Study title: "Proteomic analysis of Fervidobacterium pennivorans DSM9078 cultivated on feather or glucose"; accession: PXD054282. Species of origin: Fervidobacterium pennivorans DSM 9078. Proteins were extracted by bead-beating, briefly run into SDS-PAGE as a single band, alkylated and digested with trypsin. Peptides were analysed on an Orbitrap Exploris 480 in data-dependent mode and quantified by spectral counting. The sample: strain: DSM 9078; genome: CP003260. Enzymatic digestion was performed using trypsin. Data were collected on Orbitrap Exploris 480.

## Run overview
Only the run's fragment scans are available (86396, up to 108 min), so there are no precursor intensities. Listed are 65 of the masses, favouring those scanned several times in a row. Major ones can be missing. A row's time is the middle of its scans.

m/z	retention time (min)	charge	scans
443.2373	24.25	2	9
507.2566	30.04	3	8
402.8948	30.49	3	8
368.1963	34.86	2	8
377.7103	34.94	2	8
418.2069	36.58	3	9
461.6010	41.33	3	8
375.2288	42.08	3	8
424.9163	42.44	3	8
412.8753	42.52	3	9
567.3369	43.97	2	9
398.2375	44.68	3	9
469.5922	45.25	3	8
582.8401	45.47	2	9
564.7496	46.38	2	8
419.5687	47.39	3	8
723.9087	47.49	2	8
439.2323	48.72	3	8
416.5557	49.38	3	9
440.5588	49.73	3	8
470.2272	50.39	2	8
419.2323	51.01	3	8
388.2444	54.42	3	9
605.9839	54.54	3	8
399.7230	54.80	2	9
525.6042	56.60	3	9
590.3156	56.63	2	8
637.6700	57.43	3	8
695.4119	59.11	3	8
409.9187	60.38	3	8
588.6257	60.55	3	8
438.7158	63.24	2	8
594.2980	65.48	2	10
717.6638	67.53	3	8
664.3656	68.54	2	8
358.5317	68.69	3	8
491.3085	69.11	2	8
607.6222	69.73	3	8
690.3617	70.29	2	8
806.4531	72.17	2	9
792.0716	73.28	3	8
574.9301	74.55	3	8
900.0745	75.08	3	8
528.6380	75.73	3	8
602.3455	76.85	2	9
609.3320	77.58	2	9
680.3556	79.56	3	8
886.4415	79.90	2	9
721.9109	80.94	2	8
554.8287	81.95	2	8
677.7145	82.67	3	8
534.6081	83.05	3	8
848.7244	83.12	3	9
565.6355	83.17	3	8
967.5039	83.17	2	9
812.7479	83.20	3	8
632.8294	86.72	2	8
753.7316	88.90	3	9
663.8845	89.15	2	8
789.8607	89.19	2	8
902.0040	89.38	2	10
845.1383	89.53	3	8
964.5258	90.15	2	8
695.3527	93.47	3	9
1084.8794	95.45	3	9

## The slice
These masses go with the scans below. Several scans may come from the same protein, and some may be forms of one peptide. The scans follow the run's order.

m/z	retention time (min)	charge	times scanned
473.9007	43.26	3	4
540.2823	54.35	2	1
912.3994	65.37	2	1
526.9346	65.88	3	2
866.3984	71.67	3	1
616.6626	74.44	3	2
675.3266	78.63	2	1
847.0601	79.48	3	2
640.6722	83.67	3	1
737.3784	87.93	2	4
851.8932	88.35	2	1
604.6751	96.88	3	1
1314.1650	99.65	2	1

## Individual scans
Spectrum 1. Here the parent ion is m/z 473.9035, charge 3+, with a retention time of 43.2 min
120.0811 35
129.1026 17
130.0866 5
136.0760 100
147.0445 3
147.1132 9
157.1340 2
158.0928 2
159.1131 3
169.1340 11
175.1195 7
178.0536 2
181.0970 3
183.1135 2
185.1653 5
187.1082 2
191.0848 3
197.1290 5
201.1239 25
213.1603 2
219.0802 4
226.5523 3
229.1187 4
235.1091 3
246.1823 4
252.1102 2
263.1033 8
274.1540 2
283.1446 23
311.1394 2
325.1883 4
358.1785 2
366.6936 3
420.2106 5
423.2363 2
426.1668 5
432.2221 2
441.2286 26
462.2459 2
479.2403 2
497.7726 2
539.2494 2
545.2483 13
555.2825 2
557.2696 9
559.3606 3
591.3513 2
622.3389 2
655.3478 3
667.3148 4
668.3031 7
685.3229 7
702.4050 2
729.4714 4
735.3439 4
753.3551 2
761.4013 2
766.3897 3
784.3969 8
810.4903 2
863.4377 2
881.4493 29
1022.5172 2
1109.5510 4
Matches:
1. YFDIPVQHGSEK | confident, 99%
Source protein: Ribosomal protein uS12 methylthiotransferase RimO (rimO, H9UDW7)
Interpreted peaks: [(120.0811, "immonium F"), (129.1026, "y1-H2O"), (130.0866, "y1-NH3"), (136.0760, "immonium Y"), (147.1132, "y1"), (169.1340, "int PV-CO"), (197.1290, "int PV"), (201.1239, "int DI-CO"), (229.1187, "int DI"), (235.1091, "int FD-CO"), (263.1033, "int FD"), (283.1446, "a2"), (311.1394, "b2"), (325.1883, "int PVQ"), (420.2106, "y4"), (426.1668, "b3"), (432.2221, "y8-H2O²⁺"), (441.2286, "y8²⁺"), (462.2459, "int PVQH"), (497.7726, "y9²⁺"), (539.2494, "b4"), (555.2825, "y10²⁺"), (557.2696, "y5"), (667.3148, "y6-H2O"), (668.3031, "y6-NH3"), (685.3229, "y6"), (766.3897, "y7-H2O"), (784.3969, "y7"), (863.4377, "b7"), (881.4493, "y8"), (1109.5510, "y10")]

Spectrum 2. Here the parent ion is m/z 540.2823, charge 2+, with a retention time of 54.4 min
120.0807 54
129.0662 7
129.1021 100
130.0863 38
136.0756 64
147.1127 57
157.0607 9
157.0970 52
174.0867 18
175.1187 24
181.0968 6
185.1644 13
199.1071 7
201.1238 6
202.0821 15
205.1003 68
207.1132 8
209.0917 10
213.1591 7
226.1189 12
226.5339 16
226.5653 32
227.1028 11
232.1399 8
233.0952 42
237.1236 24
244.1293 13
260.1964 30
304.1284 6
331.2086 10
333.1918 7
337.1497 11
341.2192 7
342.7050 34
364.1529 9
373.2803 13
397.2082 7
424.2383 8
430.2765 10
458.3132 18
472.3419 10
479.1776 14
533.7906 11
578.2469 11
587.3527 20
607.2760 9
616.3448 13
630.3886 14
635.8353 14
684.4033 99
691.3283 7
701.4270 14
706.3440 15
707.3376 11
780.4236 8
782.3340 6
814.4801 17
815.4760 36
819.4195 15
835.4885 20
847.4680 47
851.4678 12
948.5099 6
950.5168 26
Matches:
1. TMYPEAVLR | confident, 99%
Source protein: Ribosomal protein uS12 methylthiotransferase RimO (rimO, H9UDW7)
Interpreted peaks: [(136.0756, "immonium Y"), (175.1187, "y1"), (205.1003, "a2"), (233.0952, "b2"), (342.7050, "y6²⁺"), (397.2082, "int PEAV"), (424.2383, "y7²⁺"), (458.3132, "y4"), (587.3527, "y5"), (684.4033, "y6"), (847.4680, "y7")]
Probably mixed in: NSFGFGGHNASLVVGR [z=3] - b2 202.0821, y2 232.1399, y3 331.2086, y4 430.2765, y6 630.3886, y7 701.4270, y8 815.4760

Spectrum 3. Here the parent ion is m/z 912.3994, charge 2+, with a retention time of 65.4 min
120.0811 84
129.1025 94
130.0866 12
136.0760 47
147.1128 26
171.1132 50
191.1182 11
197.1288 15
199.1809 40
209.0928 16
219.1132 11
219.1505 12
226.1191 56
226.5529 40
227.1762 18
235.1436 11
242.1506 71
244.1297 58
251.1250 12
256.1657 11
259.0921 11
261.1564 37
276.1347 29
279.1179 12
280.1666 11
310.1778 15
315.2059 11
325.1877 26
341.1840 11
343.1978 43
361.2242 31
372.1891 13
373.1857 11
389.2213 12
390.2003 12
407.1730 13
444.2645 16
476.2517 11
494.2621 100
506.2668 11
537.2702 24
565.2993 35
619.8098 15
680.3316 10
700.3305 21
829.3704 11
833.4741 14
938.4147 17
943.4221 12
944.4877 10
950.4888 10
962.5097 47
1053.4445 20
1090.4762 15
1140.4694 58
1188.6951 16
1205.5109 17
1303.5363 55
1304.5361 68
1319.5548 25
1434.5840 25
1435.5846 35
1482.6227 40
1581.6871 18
Matches:
1. LGAFMYSDEEDAPSYK with an M+1 precursor | confident, 99%
Source protein: Ribosomal protein uS12 methylthiotransferase RimO (rimO, H9UDW7)
Interpreted peaks: [(120.0811, "immonium F"), (129.1025, "y1-H2O"), (130.0866, "y1-NH3"), (136.0760, "immonium Y"), (147.1128, "y1"), (171.1132, "b2"), (242.1506, "b3"), (276.1347, "int GAF"), (310.1778, "y2"), (361.2242, "a4"), (389.2213, "b4"), (407.1730, "int GAFM"), (476.2517, "y4-H2O"), (494.2621, "y4"), (565.2993, "y5"), (680.3316, "y6"), (938.4147, "y8"), (1053.4445, "y9"), (1140.4694, "y10"), (1303.5363, "y11"), (1304.5361, "y11+i"), (1434.5840, "y12"), (1435.5846, "y12+i")]

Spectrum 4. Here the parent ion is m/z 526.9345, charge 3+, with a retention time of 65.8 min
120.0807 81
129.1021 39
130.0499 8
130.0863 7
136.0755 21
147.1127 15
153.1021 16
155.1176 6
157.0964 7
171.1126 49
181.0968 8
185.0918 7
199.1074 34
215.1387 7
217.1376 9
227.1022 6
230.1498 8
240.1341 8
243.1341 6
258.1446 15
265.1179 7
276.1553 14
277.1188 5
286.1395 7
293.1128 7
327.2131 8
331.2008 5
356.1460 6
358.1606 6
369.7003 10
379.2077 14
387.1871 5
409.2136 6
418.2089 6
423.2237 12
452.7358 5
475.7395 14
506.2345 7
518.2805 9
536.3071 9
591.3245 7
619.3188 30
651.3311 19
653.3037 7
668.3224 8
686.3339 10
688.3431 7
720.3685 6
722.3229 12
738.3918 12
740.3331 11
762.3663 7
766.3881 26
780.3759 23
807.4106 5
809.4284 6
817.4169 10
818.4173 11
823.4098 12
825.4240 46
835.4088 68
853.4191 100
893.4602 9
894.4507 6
Matches:
1. TKTPEELEDLFEK | confident, 99%
Source protein: Ribosomal protein uS12 methylthiotransferase RimO (rimO, H9UDW7)
Interpreted peaks: [(120.0807, "immonium F"), (129.1021, "y1-H2O"), (130.0863, "y1-NH3"), (147.1127, "y1"), (157.0964, "b3-H2O²⁺"), (230.1498, "b2"), (258.1446, "y2-H2O"), (276.1553, "y2"), (331.2008, "b3"), (356.1460, "int PEE"), (358.1606, "int LED"), (423.2237, "y3"), (536.3071, "y4"), (651.3311, "y5"), (668.3224, "b6-H2O"), (686.3339, "b6"), (762.3663, "y6-H2O"), (780.3759, "y6"), (893.4602, "y7")]

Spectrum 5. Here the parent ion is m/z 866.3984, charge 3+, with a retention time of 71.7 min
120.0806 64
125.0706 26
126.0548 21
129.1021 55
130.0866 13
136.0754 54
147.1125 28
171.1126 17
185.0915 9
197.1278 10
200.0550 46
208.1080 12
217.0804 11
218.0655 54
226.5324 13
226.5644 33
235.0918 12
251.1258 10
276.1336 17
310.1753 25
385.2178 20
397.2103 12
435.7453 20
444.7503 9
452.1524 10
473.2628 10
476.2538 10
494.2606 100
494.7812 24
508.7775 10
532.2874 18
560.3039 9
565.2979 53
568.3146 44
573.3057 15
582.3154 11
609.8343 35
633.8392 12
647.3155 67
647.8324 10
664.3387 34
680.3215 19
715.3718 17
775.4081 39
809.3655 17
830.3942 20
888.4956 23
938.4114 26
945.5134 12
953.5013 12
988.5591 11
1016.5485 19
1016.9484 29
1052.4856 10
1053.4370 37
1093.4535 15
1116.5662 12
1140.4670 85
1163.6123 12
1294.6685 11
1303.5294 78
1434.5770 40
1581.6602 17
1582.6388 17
Matches:
1. RVEFDKLGAFMYSDEEDAPSYK | confident, 99%
Source protein: Ribosomal protein uS12 methylthiotransferase RimO (rimO, H9UDW7)
Interpreted peaks: [(120.0806, "b2-NH3²⁺"), (129.1021, "y1-H2O"), (130.0866, "y1-NH3"), (136.0754, "immonium Y"), (147.1125, "y1"), (171.1126, "int LG"), (185.0915, "int PS"), (276.1336, "int GAF"), (310.1753, "y2"), (385.2178, "b3"), (397.2103, "y3"), (435.7453, "b7-H2O²⁺"), (444.7503, "b7²⁺"), (473.2628, "b8²⁺"), (476.2538, "y4-H2O"), (494.2606, "y4"), (508.7775, "b9²⁺"), (532.2874, "b4"), (565.2979, "y5"), (573.3057, "b10-H2O²⁺"), (582.3154, "b10²⁺"), (647.3155, "b5"), (647.8324, "b11²⁺"), (680.3215, "y6"), (775.4081, "b6"), (809.3655, "y7"), (830.3942, "b14²⁺"), (888.4956, "b7"), (938.4114, "y8"), (945.5134, "b8"), (988.5591, "a9"), (1016.5485, "b9"), (1016.9484, "b17²⁺"), (1053.4370, "y9"), (1140.4670, "y10"), (1163.6123, "b10"), (1294.6685, "b11"), (1303.5294, "y11"), (1434.5770, "y12"), (1581.6602, "y13")]

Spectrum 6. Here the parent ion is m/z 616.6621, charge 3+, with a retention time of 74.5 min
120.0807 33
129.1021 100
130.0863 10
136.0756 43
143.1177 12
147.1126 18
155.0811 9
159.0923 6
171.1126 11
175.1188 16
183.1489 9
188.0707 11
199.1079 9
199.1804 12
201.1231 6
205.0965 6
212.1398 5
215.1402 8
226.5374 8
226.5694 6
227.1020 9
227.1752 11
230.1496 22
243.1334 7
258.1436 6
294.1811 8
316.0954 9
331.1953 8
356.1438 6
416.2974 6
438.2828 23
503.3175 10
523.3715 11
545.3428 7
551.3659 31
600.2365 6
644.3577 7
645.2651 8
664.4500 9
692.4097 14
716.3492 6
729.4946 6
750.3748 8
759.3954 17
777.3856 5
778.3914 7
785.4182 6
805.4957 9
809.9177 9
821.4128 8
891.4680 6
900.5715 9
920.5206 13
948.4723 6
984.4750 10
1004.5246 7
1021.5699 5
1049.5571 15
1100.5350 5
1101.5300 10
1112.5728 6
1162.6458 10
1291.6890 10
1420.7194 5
Compared with scan 4, this peptide measures about 269.18 Da heavier. Shared peaks include scan 4's b2 and b3. Shifted by that mass: scan 4's y1 to 416.2974 (y3 here), y2 to 545.3428 (y4 here), y3 to 692.4097 (y5 here), y4 to 805.4957 (y6 here), y5 to 920.5206 (y7 here).
Matches:
1. TKTPEELEDLFEKIR | confident, 99%
Source protein: Ribosomal protein uS12 methylthiotransferase RimO (rimO, H9UDW7)
Interpreted peaks: [(120.0807, "immonium F"), (175.1188, "y1"), (212.1398, "b2-H2O"), (230.1496, "b2"), (331.1953, "b3"), (356.1438, "int PEE"), (416.2974, "y3"), (545.3428, "y4"), (692.4097, "y5"), (759.3954, "y12²⁺"), (805.4957, "y6"), (809.9177, "y13²⁺"), (920.5206, "y7"), (1049.5571, "y8"), (1162.6458, "y9"), (1291.6890, "y10"), (1420.7194, "y11")]

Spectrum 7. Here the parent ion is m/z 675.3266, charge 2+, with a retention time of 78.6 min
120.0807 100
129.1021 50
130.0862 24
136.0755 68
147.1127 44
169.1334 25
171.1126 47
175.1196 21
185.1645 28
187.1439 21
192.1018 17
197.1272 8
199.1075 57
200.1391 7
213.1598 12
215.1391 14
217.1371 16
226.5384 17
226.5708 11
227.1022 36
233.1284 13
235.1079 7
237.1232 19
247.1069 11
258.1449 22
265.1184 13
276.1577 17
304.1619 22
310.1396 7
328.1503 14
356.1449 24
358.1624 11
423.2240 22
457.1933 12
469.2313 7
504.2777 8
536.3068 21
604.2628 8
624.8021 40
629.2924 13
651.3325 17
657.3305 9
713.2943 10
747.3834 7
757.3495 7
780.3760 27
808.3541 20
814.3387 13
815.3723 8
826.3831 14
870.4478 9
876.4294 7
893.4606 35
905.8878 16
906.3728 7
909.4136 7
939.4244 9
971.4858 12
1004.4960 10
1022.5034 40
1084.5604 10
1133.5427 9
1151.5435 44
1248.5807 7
Compared with scan 4, the neutral mass is about 229.14 Da lighter. Shared peaks include scan 4's y1, y2, y3, y4, y5, y6 and y7. Moved by the same mass: that scan's b6 to 457.1933 (b4 here).
Matches:
1. TPEELEDLFEK | confident, 99%
Source protein: Ribosomal protein uS12 methylthiotransferase RimO (rimO, H9UDW7)
Interpreted peaks: [(120.0807, "immonium F"), (129.1021, "y1-H2O"), (130.0862, "y1-NH3"), (147.1127, "y1"), (171.1126, "a2"), (199.1075, "b2"), (227.1022, "int PE"), (258.1449, "y2-H2O"), (276.1577, "y2"), (310.1396, "b3-H2O"), (328.1503, "b3"), (356.1449, "int PEE"), (358.1624, "int LED"), (423.2240, "y3"), (457.1933, "b4"), (469.2313, "int PEEL"), (536.3068, "y4"), (624.8021, "y10²⁺"), (651.3325, "y5"), (713.2943, "int PEELED"), (780.3760, "y6"), (814.3387, "b7"), (876.4294, "y7-NH3"), (893.4606, "y7"), (909.4136, "b8-H2O"), (1004.4960, "y8-H2O"), (1022.5034, "y8"), (1133.5427, "y9-H2O"), (1151.5435, "y9")]

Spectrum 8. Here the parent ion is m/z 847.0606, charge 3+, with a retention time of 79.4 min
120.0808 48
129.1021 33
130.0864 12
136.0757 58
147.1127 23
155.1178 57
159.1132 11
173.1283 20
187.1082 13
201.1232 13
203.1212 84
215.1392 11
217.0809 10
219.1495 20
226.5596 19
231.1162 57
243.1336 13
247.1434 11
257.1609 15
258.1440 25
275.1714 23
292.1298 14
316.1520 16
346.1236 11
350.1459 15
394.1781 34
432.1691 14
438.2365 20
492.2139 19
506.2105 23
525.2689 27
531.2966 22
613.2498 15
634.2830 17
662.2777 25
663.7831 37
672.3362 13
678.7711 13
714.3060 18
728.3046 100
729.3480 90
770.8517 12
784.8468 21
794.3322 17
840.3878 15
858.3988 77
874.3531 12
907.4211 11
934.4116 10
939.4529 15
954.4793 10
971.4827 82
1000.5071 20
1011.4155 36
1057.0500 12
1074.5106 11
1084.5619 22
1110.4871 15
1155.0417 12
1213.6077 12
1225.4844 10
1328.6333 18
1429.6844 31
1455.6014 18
Matches:
1. VMYMHPDHVTDEILEGFSYQK | confident, 99%
Source protein: Ribosomal protein uS12 methylthiotransferase RimO (rimO, H9UDW7)
Interpreted peaks: [(120.0808, "immonium F"), (129.1021, "y1-H2O"), (130.0864, "y1-NH3"), (136.0757, "immonium Y"), (147.1127, "y1"), (173.1283, "int VT-CO"), (201.1232, "int VT"), (203.1212, "a2"), (215.1392, "int EI-CO"), (217.0809, "int TD"), (231.1162, "b2"), (243.1336, "int EI"), (257.1609, "y2-H2O"), (258.1440, "y2-NH3"), (275.1714, "y2"), (292.1298, "int YQ"), (316.1520, "int VTD"), (346.1236, "int TDE"), (350.1459, "int HPD"), (394.1781, "b3"), (432.1691, "int YMH"), (438.2365, "y3"), (506.2105, "b8²⁺"), (525.2689, "y4"), (634.2830, "a5"), (662.2777, "b5"), (663.7831, "b11²⁺"), (672.3362, "y5"), (728.3046, "b12²⁺"), (784.8468, "b13²⁺"), (840.3878, "y7-H2O"), (858.3988, "y7"), (874.3531, "b7"), (934.4116, "b16²⁺"), (939.4529, "y16²⁺"), (971.4827, "y8"), (1011.4155, "b8"), (1084.5619, "y9"), (1110.4871, "b9"), (1155.0417, "y19²⁺"), (1213.6077, "y10"), (1328.6333, "y11"), (1429.6844, "y12"), (1455.6014, "b12")]

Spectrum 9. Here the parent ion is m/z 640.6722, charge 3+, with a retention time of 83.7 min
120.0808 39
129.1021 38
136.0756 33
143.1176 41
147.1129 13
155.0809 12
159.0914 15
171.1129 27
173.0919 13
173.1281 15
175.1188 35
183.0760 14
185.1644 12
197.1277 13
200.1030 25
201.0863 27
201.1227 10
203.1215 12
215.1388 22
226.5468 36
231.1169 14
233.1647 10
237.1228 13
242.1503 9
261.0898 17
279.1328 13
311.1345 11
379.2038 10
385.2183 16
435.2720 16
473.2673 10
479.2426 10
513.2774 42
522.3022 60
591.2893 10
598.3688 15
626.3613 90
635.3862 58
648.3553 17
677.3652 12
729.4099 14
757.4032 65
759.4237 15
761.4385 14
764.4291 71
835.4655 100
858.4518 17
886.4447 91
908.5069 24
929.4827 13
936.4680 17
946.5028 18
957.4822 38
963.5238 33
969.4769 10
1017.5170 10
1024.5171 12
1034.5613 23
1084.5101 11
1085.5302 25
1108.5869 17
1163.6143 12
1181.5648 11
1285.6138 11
Matches:
1. RLDQLMEAQAEISFIR | confident, 99%
Source protein: Ribosomal protein uS12 methylthiotransferase RimO (rimO, H9UDW7)
Interpreted peaks: [(120.0808, "immonium F"), (173.0919, "int EA-CO"), (173.1281, "int IS-CO"), (175.1188, "y1"), (183.0760, "int EA-H2O"), (200.1030, "int AQ"), (201.0863, "int EA"), (201.1227, "int IS"), (261.0898, "int ME"), (379.2038, "b6²⁺"), (385.2183, "b3"), (435.2720, "y3"), (479.2426, "b8²⁺"), (513.2774, "b4"), (522.3022, "y4"), (598.3688, "a5"), (626.3613, "b5"), (635.3862, "y5"), (729.4099, "a6"), (757.4032, "b6"), (764.4291, "y6"), (835.4655, "y7"), (858.4518, "a7"), (886.4447, "b7"), (929.4827, "a8"), (946.5028, "y8-NH3"), (957.4822, "b8"), (963.5238, "y8"), (1034.5613, "y9"), (1085.5302, "b9"), (1163.6143, "y10"), (1285.6138, "b11")]
Probably mixed in: AVAEFIASLTEK [z=2] - y1 147.1129, b2 171.1129, b3 242.1503, y6 648.3553, y7 761.4385, y8 908.5069, y10 1108.5869

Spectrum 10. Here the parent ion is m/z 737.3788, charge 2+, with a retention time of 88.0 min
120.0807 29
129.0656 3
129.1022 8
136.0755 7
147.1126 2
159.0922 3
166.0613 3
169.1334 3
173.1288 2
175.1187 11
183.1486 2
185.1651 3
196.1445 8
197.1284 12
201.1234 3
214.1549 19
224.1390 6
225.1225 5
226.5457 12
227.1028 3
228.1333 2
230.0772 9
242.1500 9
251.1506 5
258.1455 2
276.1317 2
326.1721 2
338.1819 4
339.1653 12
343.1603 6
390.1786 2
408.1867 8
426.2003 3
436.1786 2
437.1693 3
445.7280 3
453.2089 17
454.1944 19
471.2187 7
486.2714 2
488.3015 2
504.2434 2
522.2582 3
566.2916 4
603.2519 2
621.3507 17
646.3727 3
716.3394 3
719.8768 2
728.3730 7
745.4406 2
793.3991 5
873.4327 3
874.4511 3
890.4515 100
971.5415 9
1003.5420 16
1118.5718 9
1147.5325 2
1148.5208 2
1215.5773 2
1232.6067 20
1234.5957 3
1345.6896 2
Matches:
1. QLNDIPGDFWIR | confident, 99%
Source protein: Ribosomal protein uS12 methylthiotransferase RimO (rimO, H9UDW7)
Interpreted peaks: [(120.0807, "immonium F"), (159.0922, "immonium W"), (175.1187, "y1"), (214.1549, "a2"), (224.1390, "b2-H2O"), (225.1225, "b2-NH3"), (228.1333, "int LN"), (230.0772, "int ND"), (242.1500, "b2"), (326.1721, "int DIP"), (338.1819, "b3-H2O"), (339.1653, "b3-NH3"), (343.1603, "int LND"), (445.7280, "y7²⁺"), (453.2089, "b4-H2O"), (454.1944, "b4-NH3"), (471.2187, "b4"), (566.2916, "b5-H2O"), (603.2519, "int PGDFW"), (621.3507, "y4"), (716.3394, "int PGDFWI"), (728.3730, "p-H2O²⁺"), (793.3991, "y6"), (873.4327, "y7-NH3"), (890.4515, "y7"), (1003.5420, "y8"), (1118.5718, "y9"), (1215.5773, "y10-NH3"), (1232.6067, "y10"), (1345.6896, "y11")]

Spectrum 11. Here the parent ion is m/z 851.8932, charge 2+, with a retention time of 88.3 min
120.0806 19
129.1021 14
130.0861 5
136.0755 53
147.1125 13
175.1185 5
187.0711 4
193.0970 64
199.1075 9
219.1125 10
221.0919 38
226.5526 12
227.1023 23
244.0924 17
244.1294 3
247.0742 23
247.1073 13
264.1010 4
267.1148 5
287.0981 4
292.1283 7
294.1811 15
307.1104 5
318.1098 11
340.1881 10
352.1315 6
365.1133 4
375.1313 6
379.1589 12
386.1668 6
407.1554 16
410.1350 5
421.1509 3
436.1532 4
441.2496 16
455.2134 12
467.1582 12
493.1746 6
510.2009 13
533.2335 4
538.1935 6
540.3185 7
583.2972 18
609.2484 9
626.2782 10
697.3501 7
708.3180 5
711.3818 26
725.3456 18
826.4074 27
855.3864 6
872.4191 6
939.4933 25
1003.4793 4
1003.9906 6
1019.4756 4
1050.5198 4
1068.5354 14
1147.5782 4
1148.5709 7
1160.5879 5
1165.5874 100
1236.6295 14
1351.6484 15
Matches:
1. GYMDAPEIDGNVFFK | confident, 99%
Source protein: Ribosomal protein uS12 methylthiotransferase RimO (rimO, H9UDW7)
Interpreted peaks: [(120.0806, "immonium F"), (129.1021, "y1-H2O"), (130.0861, "y1-NH3"), (136.0755, "immonium Y"), (147.1125, "y1"), (187.0711, "int DA"), (193.0970, "a2"), (199.1075, "int PE-CO"), (221.0919, "b2"), (227.1023, "int PE"), (247.0742, "int MD"), (287.0981, "int DGN"), (294.1811, "y2"), (318.1098, "int MDA"), (340.1881, "int PEI"), (352.1315, "b3"), (386.1668, "int DGNV"), (410.1350, "int YMD"), (441.2496, "y3"), (455.2134, "int PEID"), (467.1582, "b4"), (510.2009, "a5"), (538.1935, "b5"), (540.3185, "y4"), (583.2972, "y10²⁺"), (626.2782, "int PEIDGN"), (711.3818, "y6"), (826.4074, "y7"), (939.4933, "y8"), (1050.5198, "y9-H2O"), (1068.5354, "y9"), (1147.5782, "y10-H2O"), (1148.5709, "y10-NH3"), (1165.5874, "y10"), (1236.6295, "y11"), (1351.6484, "y12")]

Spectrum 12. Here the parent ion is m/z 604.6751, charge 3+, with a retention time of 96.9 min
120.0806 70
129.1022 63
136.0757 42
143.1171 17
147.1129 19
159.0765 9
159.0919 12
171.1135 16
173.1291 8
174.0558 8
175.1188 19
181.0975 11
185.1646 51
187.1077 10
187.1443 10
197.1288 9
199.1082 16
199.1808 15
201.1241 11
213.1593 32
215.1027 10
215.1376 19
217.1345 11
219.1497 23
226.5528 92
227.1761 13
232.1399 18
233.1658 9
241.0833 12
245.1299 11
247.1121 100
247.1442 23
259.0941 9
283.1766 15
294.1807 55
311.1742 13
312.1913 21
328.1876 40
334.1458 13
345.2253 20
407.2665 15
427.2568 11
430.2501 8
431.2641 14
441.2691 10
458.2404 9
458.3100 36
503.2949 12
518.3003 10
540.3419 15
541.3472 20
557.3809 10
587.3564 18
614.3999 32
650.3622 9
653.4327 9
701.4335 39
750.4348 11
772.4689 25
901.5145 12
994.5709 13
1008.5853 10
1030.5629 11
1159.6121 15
Matches:
1. VIDVLIEEEASGVLIGR | confident, 99%
Source protein: Ribosomal protein uS12 methylthiotransferase RimO (rimO, H9UDW7)
Interpreted peaks: [(175.1188, "y1"), (185.1646, "a2"), (213.1593, "b2"), (232.1399, "y2"), (328.1876, "b3"), (345.2253, "y3"), (427.2568, "b4"), (441.2691, "int IDVL"), (458.3100, "y4"), (540.3419, "b5"), (557.3809, "y5"), (614.3999, "y6"), (653.4327, "b6"), (701.4335, "y7"), (772.4689, "y8"), (901.5145, "y9"), (1030.5629, "y10"), (1159.6121, "y11")]

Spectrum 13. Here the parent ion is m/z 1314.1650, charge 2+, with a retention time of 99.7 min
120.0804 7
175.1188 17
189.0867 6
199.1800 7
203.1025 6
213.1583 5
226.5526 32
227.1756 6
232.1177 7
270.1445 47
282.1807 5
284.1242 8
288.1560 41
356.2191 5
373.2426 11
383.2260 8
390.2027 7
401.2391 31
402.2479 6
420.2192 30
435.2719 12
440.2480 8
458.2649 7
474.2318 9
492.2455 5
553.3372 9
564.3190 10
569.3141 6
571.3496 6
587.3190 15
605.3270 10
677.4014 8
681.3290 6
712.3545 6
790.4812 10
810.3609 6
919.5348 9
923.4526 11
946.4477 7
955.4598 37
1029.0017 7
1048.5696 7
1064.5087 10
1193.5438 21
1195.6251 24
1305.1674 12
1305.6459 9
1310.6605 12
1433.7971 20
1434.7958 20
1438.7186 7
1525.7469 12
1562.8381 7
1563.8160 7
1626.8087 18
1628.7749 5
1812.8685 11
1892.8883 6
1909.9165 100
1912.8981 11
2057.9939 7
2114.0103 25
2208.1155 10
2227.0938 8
Matches:
1. TSVIIGFPGETSQDFEELLEFIR | confident, 99%
Source protein: Ribosomal protein uS12 methylthiotransferase RimO (rimO, H9UDW7)
Interpreted peaks: [(120.0804, "immonium F"), (175.1188, "y1"), (189.0867, "b2"), (199.1800, "int II-CO"), (213.1583, "int VI"), (227.1756, "int II"), (270.1445, "b3-H2O"), (284.1242, "int PGE"), (288.1560, "b3"), (356.2191, "int ELL"), (373.2426, "a4"), (383.2260, "b4-H2O"), (390.2027, "int LEF"), (401.2391, "b4"), (435.2719, "y3"), (553.3372, "b6-H2O"), (564.3190, "y4"), (571.3496, "b6"), (677.4014, "y5"), (790.4812, "y6"), (919.5348, "y7"), (946.4477, "y16-H2O²⁺"), (955.4598, "y16²⁺"), (1029.0017, "y17²⁺"), (1048.5696, "y8"), (1195.6251, "y9"), (1305.1674, "p-H2O²⁺"), (1305.6459, "p-NH3²⁺"), (1310.6605, "y10"), (1438.7186, "y11"), (1525.7469, "y12"), (1626.8087, "y13"), (1812.8685, "y15"), (1892.8883, "y16-NH3"), (1909.9165, "y16"), (2114.0103, "y18"), (2227.0938, "y19")]

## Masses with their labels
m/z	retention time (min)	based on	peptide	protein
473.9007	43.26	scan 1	YFDIPVQHGSEK	rimO
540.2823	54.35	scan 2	TMYPEAVLR	rimO
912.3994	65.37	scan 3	LGAFMYSDEEDAPSYK with an M+1 precursor	rimO
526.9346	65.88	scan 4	TKTPEELEDLFEK	rimO
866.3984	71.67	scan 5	RVEFDKLGAFMYSDEEDAPSYK	rimO
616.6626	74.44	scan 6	TKTPEELEDLFEKIR	rimO
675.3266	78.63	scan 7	TPEELEDLFEK	rimO
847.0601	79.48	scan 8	VMYMHPDHVTDEILEGFSYQK	rimO
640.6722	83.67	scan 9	RLDQLMEAQAEISFIR	rimO
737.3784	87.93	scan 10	QLNDIPGDFWIR	rimO
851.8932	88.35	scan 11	GYMDAPEIDGNVFFK	rimO
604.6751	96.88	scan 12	VIDVLIEEEASGVLIGR	rimO
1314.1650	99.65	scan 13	TSVIIGFPGETSQDFEELLEFIR	rimO

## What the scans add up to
- Scans 1, 2, 3, 4, 5, 6, 7, 8, 9, 10, 11, 12 and 13: 13 peptides of Ribosomal protein uS12 methylthiotransferase RimO (rimO, H9UDW7). These scans cover residues 216-248, 252-263, 271-339, 352-367 and 375-406 of its 431 residues.